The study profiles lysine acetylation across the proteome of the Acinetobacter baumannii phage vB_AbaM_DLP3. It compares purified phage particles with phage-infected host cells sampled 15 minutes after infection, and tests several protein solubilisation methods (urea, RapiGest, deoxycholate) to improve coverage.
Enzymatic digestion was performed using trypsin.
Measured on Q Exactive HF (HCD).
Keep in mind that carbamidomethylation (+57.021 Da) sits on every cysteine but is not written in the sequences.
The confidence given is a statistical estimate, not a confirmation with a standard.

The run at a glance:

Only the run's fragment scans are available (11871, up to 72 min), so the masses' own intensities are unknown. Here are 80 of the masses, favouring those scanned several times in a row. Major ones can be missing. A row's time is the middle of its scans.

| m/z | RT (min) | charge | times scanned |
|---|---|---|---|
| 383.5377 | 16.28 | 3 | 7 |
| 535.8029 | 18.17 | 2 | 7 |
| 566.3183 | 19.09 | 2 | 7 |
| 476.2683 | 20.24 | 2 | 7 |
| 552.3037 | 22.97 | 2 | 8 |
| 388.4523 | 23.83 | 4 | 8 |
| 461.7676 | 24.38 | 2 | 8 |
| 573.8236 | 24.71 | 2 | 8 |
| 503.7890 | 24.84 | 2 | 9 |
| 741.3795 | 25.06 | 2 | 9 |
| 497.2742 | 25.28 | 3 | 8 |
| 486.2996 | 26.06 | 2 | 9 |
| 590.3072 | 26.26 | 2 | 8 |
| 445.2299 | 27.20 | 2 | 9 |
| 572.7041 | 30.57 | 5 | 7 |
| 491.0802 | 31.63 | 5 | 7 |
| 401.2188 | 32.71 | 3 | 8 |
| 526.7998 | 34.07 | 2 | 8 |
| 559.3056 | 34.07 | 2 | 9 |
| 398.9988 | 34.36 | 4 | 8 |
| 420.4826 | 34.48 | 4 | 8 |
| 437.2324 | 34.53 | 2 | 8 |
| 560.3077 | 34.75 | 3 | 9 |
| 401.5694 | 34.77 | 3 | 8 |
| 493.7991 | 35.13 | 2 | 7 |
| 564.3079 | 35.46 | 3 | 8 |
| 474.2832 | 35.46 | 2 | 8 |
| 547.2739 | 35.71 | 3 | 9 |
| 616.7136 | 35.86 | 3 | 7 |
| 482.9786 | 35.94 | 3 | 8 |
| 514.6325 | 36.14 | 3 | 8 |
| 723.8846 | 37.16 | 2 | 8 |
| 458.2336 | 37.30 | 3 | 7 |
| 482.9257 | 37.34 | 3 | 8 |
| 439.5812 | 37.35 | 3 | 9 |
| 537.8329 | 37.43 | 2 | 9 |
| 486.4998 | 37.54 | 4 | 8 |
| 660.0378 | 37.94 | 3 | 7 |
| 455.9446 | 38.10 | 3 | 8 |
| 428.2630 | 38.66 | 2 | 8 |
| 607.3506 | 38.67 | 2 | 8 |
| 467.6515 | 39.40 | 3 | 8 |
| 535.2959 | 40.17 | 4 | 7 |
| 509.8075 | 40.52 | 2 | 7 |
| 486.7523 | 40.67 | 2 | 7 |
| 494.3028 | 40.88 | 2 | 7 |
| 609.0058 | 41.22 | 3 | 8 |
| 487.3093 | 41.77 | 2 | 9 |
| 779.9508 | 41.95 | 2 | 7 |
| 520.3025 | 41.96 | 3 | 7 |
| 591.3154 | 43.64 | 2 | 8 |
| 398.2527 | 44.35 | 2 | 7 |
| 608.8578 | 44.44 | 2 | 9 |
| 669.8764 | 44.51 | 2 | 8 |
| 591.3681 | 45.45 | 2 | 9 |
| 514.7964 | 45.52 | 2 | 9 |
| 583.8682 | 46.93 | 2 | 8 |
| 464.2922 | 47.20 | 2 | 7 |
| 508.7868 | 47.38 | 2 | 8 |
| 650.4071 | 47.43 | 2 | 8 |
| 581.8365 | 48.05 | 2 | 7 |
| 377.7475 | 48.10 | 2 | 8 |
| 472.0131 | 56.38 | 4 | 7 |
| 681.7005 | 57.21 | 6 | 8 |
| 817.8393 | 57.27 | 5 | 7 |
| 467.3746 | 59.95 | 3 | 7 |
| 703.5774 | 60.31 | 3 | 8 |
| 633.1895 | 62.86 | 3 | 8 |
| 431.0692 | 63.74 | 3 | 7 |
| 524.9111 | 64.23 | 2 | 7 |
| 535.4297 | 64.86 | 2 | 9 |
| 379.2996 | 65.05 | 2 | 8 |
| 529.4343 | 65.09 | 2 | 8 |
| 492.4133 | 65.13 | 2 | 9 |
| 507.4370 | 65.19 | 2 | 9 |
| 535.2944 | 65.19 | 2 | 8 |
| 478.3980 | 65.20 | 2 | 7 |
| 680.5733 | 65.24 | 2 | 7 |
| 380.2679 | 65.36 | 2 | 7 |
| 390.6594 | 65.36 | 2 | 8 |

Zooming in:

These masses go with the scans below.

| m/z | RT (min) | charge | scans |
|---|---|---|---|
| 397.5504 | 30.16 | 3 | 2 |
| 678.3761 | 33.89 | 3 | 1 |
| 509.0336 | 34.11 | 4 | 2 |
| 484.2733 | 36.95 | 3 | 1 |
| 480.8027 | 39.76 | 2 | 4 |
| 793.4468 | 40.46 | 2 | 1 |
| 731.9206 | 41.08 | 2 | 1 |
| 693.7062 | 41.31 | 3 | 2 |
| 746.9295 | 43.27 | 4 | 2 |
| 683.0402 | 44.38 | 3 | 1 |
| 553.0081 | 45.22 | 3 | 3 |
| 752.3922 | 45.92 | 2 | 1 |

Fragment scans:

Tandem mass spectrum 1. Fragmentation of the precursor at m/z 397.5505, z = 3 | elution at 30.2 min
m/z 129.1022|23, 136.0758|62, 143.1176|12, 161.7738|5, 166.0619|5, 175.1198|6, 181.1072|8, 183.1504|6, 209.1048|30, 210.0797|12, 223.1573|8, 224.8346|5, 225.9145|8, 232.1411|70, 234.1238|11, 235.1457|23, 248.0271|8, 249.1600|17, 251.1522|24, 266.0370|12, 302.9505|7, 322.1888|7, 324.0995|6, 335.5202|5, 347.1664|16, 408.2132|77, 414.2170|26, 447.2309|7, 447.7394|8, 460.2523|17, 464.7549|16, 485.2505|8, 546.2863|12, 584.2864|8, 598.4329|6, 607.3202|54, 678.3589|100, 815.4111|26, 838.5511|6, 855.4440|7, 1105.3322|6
Explained peaks:
immonium Y 136.08
y1 175.12
internal-HA-CO 181.11
internal-HA 209.10
internal-LH-CO 223.16
y2 232.14
a2 235.15
internal-LH 251.15
internal-LHA 322.19
y3 347.17
y7++ 408.21
internal-YLH 414.22
y4 460.25
y8++ 464.75
internal-YLHA 485.25
y9++ 546.29
y5 607.32
y6 678.36
y7 815.41
Candidate sequences:
- VYLHAFLDGR: high, 99%

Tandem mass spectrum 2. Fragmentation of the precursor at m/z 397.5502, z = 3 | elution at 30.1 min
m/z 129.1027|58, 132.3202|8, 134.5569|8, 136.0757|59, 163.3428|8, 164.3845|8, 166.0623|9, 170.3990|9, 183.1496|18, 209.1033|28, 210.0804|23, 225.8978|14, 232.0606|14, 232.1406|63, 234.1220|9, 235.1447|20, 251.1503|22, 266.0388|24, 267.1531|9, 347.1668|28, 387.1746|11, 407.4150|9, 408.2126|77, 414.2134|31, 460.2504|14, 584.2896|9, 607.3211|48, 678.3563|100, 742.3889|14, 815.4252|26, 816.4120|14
The same precursor as scan 1 and at about the same time. The peaks in common include scan 1's y2, y3, y4, y5, y6, y7 and y7++.
Explained peaks:
immonium Y 136.08
internal-HA 209.10
y2 232.14
a2 235.14
internal-LH 251.15
y3 347.17
y7++ 408.21
internal-YLH 414.21
y4 460.25
y5 607.32
y6 678.36
y7 815.43
Candidate sequences:
- VYLHAFLDGR: high, 99%

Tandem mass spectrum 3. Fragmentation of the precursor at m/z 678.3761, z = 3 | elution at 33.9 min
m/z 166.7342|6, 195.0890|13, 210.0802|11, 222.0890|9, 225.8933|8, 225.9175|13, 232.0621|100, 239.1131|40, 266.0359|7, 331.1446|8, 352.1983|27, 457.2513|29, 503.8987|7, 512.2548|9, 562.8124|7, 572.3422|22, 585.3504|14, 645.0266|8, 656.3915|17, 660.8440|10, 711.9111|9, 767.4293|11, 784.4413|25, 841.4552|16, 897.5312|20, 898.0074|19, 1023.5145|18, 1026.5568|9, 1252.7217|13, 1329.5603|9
Explained peaks:
b2 239.11
internal-MQA 331.14
b3 352.20
y4 457.25
b10++ 512.25
y5 585.35
y6 656.39
y14++ 711.91
y7-NH3 767.43
y7 784.44
y16++ 841.46
y8 897.53
y17++ 898.01
b10 1023.51
y12 1252.72
Candidate sequences:
- THLMQAVGNALLQAKPNAR: high, 99%

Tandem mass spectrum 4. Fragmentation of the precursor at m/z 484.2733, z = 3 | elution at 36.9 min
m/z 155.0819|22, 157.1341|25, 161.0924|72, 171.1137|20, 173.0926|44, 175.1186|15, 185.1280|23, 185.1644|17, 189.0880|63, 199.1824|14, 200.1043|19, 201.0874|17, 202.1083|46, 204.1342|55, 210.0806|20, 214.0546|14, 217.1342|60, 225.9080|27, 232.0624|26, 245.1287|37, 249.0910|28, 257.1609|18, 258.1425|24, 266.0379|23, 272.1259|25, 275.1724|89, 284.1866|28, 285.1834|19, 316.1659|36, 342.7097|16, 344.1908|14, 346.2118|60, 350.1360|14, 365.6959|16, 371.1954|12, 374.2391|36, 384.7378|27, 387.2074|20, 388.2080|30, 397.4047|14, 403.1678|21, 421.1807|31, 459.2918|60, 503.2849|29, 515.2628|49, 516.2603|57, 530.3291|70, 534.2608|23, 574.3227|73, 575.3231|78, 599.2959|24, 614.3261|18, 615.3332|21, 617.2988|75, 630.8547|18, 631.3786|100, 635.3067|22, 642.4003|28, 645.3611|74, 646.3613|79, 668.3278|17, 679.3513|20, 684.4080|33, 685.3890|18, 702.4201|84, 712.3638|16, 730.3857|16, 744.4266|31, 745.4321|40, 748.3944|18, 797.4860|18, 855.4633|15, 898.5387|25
Explained peaks:
b2 249.09
y2-H2O 257.16
y2-NH3 258.14
y2 275.17
y7-H2O++ 342.71
y3 346.21
b3 350.14
b4-H2O 403.17
b4 421.18
y4 459.29
y5 530.33
b5 534.26
b6-H2O 617.30
y6 631.38
b6 635.31
y7-H2O 684.41
y7-NH3 685.39
y7 702.42
b7-H2O 730.39
b7 748.39
y8-H2O 797.49
y9-H2O 898.54
Candidate sequences:
- TM[Oxidation]TAITLATALAQK selected as M+1: high, 99%

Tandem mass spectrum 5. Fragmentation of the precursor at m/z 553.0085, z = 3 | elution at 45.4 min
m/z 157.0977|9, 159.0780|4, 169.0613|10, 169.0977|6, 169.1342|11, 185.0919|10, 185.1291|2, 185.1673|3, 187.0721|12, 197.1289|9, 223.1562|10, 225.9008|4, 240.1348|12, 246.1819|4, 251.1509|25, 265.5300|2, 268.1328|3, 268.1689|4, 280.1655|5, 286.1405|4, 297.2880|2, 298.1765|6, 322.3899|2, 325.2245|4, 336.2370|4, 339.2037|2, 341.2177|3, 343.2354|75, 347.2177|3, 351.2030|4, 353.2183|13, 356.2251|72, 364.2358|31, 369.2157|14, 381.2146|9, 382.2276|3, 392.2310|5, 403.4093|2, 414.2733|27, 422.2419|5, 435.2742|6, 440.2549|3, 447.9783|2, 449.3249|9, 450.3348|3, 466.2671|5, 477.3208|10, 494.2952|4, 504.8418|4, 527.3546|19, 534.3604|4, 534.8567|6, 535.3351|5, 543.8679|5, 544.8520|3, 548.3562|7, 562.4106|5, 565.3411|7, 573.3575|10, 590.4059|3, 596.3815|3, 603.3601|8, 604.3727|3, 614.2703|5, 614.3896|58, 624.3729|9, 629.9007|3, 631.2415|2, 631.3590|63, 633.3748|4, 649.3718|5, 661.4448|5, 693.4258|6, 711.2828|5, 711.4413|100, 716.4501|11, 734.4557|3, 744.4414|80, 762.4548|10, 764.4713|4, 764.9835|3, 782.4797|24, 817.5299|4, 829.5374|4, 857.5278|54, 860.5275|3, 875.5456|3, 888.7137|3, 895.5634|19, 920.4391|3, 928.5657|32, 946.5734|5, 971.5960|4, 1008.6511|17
Explained peaks:
internal-GV 157.10
a2 159.08
b2-H2O 169.06
internal-AP 169.10
internal-PV-CO 169.13
internal-PS 185.09
internal-LA 185.13
b2 187.07
internal-PV 197.13
internal-LH-CO 223.16
y2 246.18
internal-LH 251.15
b3-H2O 268.13
internal-APV 268.17
internal-PSL-H2O 280.17
b3 286.14
internal-PSL 298.18
y3-H2O 325.22
y3 343.24
y7-H2O++ 347.22
y7++ 356.23
internal-ILH 364.24
internal-LAPS 369.22
b4-H2O 381.21
y4 414.27
internal-HLLA 435.27
internal-PSLAP 466.27
internal-ILHL 477.32
b5-H2O 494.30
y5 527.35
y11++ 573.36
y6-H2O 596.38
y6 614.39
y12++ 629.90
b6-H2O 631.36
b6 649.37
y7-H2O 693.43
y7 711.44
a7 734.46
b7-H2O 744.44
b7 762.45
y8 782.48
b8-H2O 857.53
b8 875.55
y9 895.56
b9-H2O 928.57
b9 946.57
y10 1008.65
Candidate sequences:
- EGVILHLLAPSLAPVK: high, 99%

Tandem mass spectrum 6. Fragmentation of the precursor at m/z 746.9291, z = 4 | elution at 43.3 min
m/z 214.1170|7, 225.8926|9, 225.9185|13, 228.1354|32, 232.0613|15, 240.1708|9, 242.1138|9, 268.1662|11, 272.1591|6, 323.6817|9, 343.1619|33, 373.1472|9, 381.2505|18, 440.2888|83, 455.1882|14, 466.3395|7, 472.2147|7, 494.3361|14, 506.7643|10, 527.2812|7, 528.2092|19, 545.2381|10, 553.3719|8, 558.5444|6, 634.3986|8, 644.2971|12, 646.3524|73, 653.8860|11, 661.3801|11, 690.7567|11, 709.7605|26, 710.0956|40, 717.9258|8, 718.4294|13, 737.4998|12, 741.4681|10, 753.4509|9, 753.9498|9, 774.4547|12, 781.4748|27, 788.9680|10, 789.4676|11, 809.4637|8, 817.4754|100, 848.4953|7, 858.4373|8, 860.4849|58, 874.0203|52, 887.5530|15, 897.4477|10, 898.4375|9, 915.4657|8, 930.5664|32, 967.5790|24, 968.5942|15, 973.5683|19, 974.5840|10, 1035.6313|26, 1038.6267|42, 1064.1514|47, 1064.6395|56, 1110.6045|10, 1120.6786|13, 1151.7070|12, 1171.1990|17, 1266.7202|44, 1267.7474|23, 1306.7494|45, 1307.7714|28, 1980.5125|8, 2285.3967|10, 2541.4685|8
Explained peaks:
b3-H2O 242.11
internal-IGP 268.17
y6++ 323.68
internal-SGNN 373.15
internal-IGPI 381.25
internal-PILLG 494.34
b6-NH3 528.21
b6 545.24
b7 644.30
y6 646.35
y12++ 653.89
y20+++ 690.76
y21+++ 709.76
y21+++ isotope 710.10
y13++ 717.93
y13++ isotope 718.43
y14++ 753.45
y14++ isotope 753.95
y15++ 788.97
y15++ isotope 789.47
y16++ 817.48
b9 858.44
y8 860.48
y17++ 874.02
b10-H2O 897.45
b10-NH3 898.44
b10 915.47
y18++ 930.57
y9 973.57
y20++ 1035.63
y21++ 1064.15
y10 1110.60
y22++ 1120.68
y23++ 1171.20
y12 1306.75
Candidate sequences:
- ATSGNNVTIGPILLGAAKPVHILTPTATTR: high, 99%
Apparently also in the isolation window: NIDIATELALPPVK/2 at m/z 747.43, with b2 228.14, b3 343.16, y4 440.29, y5 553.37, y7 737.50, y10 1038.63, y11 1151.71

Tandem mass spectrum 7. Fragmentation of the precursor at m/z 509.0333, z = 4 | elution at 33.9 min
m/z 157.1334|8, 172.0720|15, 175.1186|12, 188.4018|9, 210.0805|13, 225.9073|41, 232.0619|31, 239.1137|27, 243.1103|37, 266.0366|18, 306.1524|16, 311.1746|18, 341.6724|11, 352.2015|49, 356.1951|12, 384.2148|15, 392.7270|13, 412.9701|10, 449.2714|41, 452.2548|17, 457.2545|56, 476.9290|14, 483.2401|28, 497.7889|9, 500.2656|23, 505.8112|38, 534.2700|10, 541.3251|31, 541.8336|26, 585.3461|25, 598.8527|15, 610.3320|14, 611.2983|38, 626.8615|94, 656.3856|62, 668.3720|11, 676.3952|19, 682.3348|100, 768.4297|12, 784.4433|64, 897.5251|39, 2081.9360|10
Same neutral mass as scan 3, at another charge and at about the same time. The peaks in common include scan 3's b2, b3, y4, y5, y6, y7 and y8.
Explained peaks:
internal-GN 172.07
y1 175.12
b2 239.11
internal-GNA 243.11
b5++ 306.15
b6++ 341.67
b3 352.20
internal-QAVG 356.20
y7-NH3++ 384.21
y7++ 392.73
y8++ 449.27
y4 457.25
b4 483.24
y9++ 505.81
y10++ 541.33
y5 585.35
b5 611.30
y12++ 626.86
y6 656.39
y13++ 676.40
b6 682.33
y7 784.44
y8 897.53
Candidate sequences:
- THLMQAVGNALLQAKPNAR: high, 99%

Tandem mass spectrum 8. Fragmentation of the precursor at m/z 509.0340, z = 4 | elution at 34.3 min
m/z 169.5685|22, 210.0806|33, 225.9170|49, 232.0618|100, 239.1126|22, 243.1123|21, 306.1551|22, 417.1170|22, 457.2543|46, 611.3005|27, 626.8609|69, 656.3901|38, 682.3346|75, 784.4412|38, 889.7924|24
The same neutral mass as scan 3, at another charge and at about the same time. Shared peaks include scan 3's b2, y4, y6 and y7.
Explained peaks:
b2 239.11
b5++ 306.16
y4 457.25
b5 611.30
y12++ 626.86
y6 656.39
b6 682.33
y7 784.44
Candidate sequences:
- THLMQAVGNALLQAKPNAR: fairly high, 90%

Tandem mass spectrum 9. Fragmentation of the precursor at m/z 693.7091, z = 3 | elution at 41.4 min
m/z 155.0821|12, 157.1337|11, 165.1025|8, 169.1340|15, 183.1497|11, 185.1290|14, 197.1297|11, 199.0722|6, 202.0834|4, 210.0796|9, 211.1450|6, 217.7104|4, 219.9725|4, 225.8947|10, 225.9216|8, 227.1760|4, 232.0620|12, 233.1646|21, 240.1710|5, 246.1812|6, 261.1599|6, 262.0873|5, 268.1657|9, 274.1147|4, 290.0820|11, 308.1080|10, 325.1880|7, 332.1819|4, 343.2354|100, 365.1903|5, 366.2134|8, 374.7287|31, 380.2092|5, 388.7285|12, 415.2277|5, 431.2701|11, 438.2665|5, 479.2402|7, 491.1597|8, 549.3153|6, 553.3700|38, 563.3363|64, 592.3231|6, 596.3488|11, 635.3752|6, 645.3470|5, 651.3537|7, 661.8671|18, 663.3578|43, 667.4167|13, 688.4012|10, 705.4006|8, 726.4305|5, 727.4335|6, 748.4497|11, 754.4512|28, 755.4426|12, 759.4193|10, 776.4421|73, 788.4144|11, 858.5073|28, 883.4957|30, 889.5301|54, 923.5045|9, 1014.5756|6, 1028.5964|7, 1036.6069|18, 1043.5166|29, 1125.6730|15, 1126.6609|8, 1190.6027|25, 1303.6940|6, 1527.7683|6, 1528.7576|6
Explained peaks:
a2 157.13
internal-PV-CO 169.13
internal-PI-CO 183.15
b2 185.13
internal-PV 197.13
internal-SN 202.08
internal-PI 211.15
internal-IL 227.18
internal-LF-CO 233.16
y2 246.18
internal-LF 261.16
internal-CE-CO 262.09
internal-CE 290.08
internal-FC 308.11
internal-NPI 325.19
b6++ 332.18
y3 343.24
b7-NH3++ 380.21
b7++ 388.73
internal-NLHN 479.24
internal-CESN 491.16
b5 549.32
y5 553.37
b6-H2O 645.35
b6 663.36
y6 667.42
a7 748.45
y7 754.45
b7-NH3 759.42
b7 776.44
y8 883.50
b8 889.53
b9 1036.61
y9 1043.52
y10 1190.60
y11 1303.69
Candidate sequences:
- IANLHNILFCESNPIPVK: high, 99%

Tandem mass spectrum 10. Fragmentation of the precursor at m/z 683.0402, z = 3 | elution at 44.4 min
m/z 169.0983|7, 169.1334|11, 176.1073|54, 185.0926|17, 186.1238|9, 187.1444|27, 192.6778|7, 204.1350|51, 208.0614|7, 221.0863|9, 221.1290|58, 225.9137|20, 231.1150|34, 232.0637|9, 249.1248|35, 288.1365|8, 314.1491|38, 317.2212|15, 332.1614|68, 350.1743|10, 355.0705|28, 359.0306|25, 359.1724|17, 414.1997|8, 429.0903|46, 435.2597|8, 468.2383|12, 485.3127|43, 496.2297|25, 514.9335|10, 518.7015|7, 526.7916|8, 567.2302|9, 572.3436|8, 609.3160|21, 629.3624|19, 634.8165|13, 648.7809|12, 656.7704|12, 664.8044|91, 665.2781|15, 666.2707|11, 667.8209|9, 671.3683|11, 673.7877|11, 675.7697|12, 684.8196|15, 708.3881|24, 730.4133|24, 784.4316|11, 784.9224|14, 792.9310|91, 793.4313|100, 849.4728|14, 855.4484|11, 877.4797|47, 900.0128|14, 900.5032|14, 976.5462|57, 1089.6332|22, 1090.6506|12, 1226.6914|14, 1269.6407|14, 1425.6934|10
Explained peaks:
internal-PA 169.10
internal-SP 185.09
y2-H2O 186.12
y2 204.14
a2 221.13
b2-H2O 231.12
b2 249.12
y3 317.22
b3-H2O 332.16
b3 350.17
internal-PFN 359.17
y5 485.31
internal-PFNH 496.23
y6 572.34
internal-PFNHI 609.32
y7 629.36
internal-PFNHIV 708.39
y8 730.41
y15-NH3++ 784.43
y15++ 792.93
y15++ isotope 793.43
y16++ 849.47
y9 877.48
y17++ 900.01
y10 976.55
y11 1089.63
y12 1226.69
Candidate sequences:
- FTTLPFNHIVFTGSPAIGK: high, 99%

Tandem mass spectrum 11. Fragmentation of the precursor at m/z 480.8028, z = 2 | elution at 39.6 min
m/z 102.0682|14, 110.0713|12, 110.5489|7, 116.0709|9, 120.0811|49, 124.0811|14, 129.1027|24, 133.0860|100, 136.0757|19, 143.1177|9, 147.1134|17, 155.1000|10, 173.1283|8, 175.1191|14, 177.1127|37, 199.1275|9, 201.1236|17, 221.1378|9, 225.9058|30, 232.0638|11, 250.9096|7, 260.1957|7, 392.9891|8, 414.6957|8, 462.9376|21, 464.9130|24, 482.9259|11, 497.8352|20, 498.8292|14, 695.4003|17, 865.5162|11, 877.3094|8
Explained peaks: none
Candidate sequences: none found

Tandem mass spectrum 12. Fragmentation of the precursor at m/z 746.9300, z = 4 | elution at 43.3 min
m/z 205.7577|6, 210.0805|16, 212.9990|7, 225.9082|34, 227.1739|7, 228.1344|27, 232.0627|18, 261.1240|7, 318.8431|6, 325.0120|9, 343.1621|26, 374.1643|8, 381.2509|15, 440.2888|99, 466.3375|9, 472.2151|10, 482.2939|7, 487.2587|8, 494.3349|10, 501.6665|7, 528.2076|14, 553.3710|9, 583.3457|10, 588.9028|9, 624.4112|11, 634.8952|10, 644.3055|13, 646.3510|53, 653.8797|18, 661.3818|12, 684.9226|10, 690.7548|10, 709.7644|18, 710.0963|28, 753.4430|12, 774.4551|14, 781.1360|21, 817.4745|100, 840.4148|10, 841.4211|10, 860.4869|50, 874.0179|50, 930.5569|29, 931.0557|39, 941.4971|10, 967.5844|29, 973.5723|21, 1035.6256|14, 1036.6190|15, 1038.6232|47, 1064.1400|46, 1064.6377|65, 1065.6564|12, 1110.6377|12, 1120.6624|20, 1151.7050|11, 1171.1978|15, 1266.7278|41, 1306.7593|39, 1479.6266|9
Same precursor as scan 6 and at about the same time. Shared peaks include scan 6's y17++, y18++, y20++, y20+++, y21++, y21+++, y22++ and y23++.
Explained peaks:
internal-IL 227.17
internal-IGPI 381.25
internal-PILLG 494.33
b6-NH3 528.21
b7 644.31
y6 646.35
y12++ 653.88
y20+++ 690.75
y21+++ 709.76
y21+++ isotope 710.10
y14++ 753.44
y23+++ 781.14
y16++ 817.47
b9-H2O 840.41
b9-NH3 841.42
y8 860.49
y17++ 874.02
y18++ 930.56
y18++ isotope 931.06
y9 973.57
y20++ 1035.63
y21++ 1064.14
y21++ isotope 1064.64
y10 1110.64
y22++ 1120.66
y23++ 1171.20
y12 1306.76
Candidate sequences:
- ATSGNNVTIGPILLGAAKPVHILTPTATTR: fairly high, 90%
Apparently also in the isolation window: NIDIATELALPPVK/2 at m/z 747.43, with b2 228.13, b3 343.16, y4 440.29, y5 553.37, y6 624.41, b9 941.50, y9 967.58, y10 1038.62, y11 1151.71, y12 1266.73

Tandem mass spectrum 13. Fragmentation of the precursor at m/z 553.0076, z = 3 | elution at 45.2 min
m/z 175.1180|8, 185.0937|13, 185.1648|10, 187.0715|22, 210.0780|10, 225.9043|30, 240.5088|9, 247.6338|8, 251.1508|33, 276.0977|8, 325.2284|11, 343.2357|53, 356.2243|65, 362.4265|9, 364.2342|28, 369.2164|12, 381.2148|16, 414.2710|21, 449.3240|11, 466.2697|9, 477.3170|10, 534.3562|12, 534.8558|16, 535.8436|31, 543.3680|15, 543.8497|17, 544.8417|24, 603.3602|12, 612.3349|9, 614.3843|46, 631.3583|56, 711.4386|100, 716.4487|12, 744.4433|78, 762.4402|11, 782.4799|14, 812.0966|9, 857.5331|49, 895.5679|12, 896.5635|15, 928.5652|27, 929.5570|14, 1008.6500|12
The same precursor as scan 5 and at about the same time. Recurring here: scan 5's y3, y4, y6, y7, y7++, y8, y9 and y10.
Explained peaks:
internal-PS 185.09
b2 187.07
internal-LH 251.15
y3 343.24
y7++ 356.22
internal-ILH 364.23
internal-LAPS 369.22
b4-H2O 381.21
y4 414.27
internal-PSLAP 466.27
internal-ILHL 477.32
y6 614.38
b6-H2O 631.36
y7 711.44
b7-H2O 744.44
b7 762.44
y8 782.48
b8-H2O 857.53
y9 895.57
b9-H2O 928.57
y10 1008.65
Candidate sequences:
- EGVILHLLAPSLAPVK: high, 99%

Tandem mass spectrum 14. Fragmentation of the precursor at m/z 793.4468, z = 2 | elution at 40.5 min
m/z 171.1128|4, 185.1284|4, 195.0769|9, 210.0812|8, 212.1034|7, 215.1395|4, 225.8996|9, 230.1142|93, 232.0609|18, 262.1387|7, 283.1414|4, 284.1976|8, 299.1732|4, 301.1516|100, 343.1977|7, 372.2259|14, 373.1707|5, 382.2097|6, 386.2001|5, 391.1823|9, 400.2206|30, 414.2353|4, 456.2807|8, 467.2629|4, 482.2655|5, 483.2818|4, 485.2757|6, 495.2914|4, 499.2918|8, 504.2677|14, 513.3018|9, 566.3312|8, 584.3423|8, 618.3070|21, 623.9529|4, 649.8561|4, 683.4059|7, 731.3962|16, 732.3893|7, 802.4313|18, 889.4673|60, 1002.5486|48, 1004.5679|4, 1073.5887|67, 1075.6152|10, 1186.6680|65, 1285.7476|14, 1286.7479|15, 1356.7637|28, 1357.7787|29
Explained peaks:
internal-AV 171.11
internal-LA 185.13
b2-H2O 212.10
b2 230.11
y2 262.14
b3-H2O 283.14
internal-AVL 284.20
internal-QAV 299.17
b3 301.15
internal-AISA 343.20
a4 372.23
y3-H2O 373.17
b4-H2O 382.21
y3 391.18
b4 400.22
b5-H2O 495.29
y4 504.27
b5 513.30
b6-H2O 566.33
b6 584.34
y5 618.31
y6 731.40
y7 802.43
y8 889.47
y9 1002.55
y10 1073.59
y11 1186.67
y12 1285.75
y12 isotope 1286.75
y13 1356.76
y13 isotope 1357.78
Candidate sequences:
- TQAVLAISALNIEDK: high, 99%

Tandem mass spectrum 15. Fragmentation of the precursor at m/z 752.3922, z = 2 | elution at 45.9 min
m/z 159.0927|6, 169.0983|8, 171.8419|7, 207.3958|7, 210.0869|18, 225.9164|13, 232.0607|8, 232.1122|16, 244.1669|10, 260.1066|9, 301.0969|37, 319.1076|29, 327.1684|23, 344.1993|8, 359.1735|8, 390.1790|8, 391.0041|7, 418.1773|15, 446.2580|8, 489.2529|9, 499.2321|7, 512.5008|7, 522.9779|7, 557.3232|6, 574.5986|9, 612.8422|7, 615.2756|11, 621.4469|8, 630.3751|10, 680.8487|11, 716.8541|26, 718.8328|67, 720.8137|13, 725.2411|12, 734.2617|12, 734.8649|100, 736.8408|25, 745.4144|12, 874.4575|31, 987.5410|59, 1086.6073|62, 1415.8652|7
Explained peaks:
b3-H2O 301.10
b3 319.11
internal-CVV 359.17
a4 390.18
b4 418.18
y4 446.26
b5-H2O 499.23
y6 630.38
y7 745.41
y8 874.46
y9 987.54
y10 1086.61
Candidate sequences:
- GTCVVIEDLADAIK: high, 99%

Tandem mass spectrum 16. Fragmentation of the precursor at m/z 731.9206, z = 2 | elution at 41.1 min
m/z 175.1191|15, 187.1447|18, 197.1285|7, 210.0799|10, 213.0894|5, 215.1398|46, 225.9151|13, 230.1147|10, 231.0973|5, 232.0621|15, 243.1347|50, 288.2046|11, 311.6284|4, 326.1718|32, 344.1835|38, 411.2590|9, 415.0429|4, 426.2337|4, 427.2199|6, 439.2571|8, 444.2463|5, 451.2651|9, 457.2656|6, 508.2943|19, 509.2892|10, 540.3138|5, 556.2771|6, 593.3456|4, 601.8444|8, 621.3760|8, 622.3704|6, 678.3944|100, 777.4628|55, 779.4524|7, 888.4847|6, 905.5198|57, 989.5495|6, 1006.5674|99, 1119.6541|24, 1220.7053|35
Explained peaks:
y1 175.12
internal-ET-H2O 213.09
a2 215.14
internal-TQ 230.11
internal-ET 231.10
b2 243.13
y2 288.20
b3-H2O 326.17
b3 344.18
b4-H2O 439.26
internal-TLTQ 444.25
y3 451.27
b4 457.27
y4 508.29
y11-H2O++ 601.84
y5 621.38
y6 678.39
y7 777.46
y8-NH3 888.48
y8 905.52
y9-NH3 989.55
y9 1006.57
y10 1119.65
y11 1220.71
Candidate sequences:
- LETLTQVGLGYIR: high, 99%

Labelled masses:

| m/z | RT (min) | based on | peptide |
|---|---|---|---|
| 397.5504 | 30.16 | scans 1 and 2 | VYLHAFLDGR |
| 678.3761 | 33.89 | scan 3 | THLMQAVGNALLQAKPNAR |
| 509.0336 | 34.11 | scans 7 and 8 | THLMQAVGNALLQAKPNAR |
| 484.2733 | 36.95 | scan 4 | TM[Oxidation]TAITLATALAQK selected as M+1 |
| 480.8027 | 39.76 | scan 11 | likely an ethoxylated polymer, in a series with steps of C2H4O |
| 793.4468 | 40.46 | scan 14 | TQAVLAISALNIEDK |
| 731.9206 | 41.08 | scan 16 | LETLTQVGLGYIR |
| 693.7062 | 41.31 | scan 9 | IANLHNILFCESNPIPVK |
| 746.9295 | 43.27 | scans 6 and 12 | ATSGNNVTIGPILLGAAKPVHILTPTATTR |
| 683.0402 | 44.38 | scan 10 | FTTLPFNHIVFTGSPAIGK |
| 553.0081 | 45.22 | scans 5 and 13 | EGVILHLLAPSLAPVK |
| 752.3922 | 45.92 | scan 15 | GTCVVIEDLADAIK |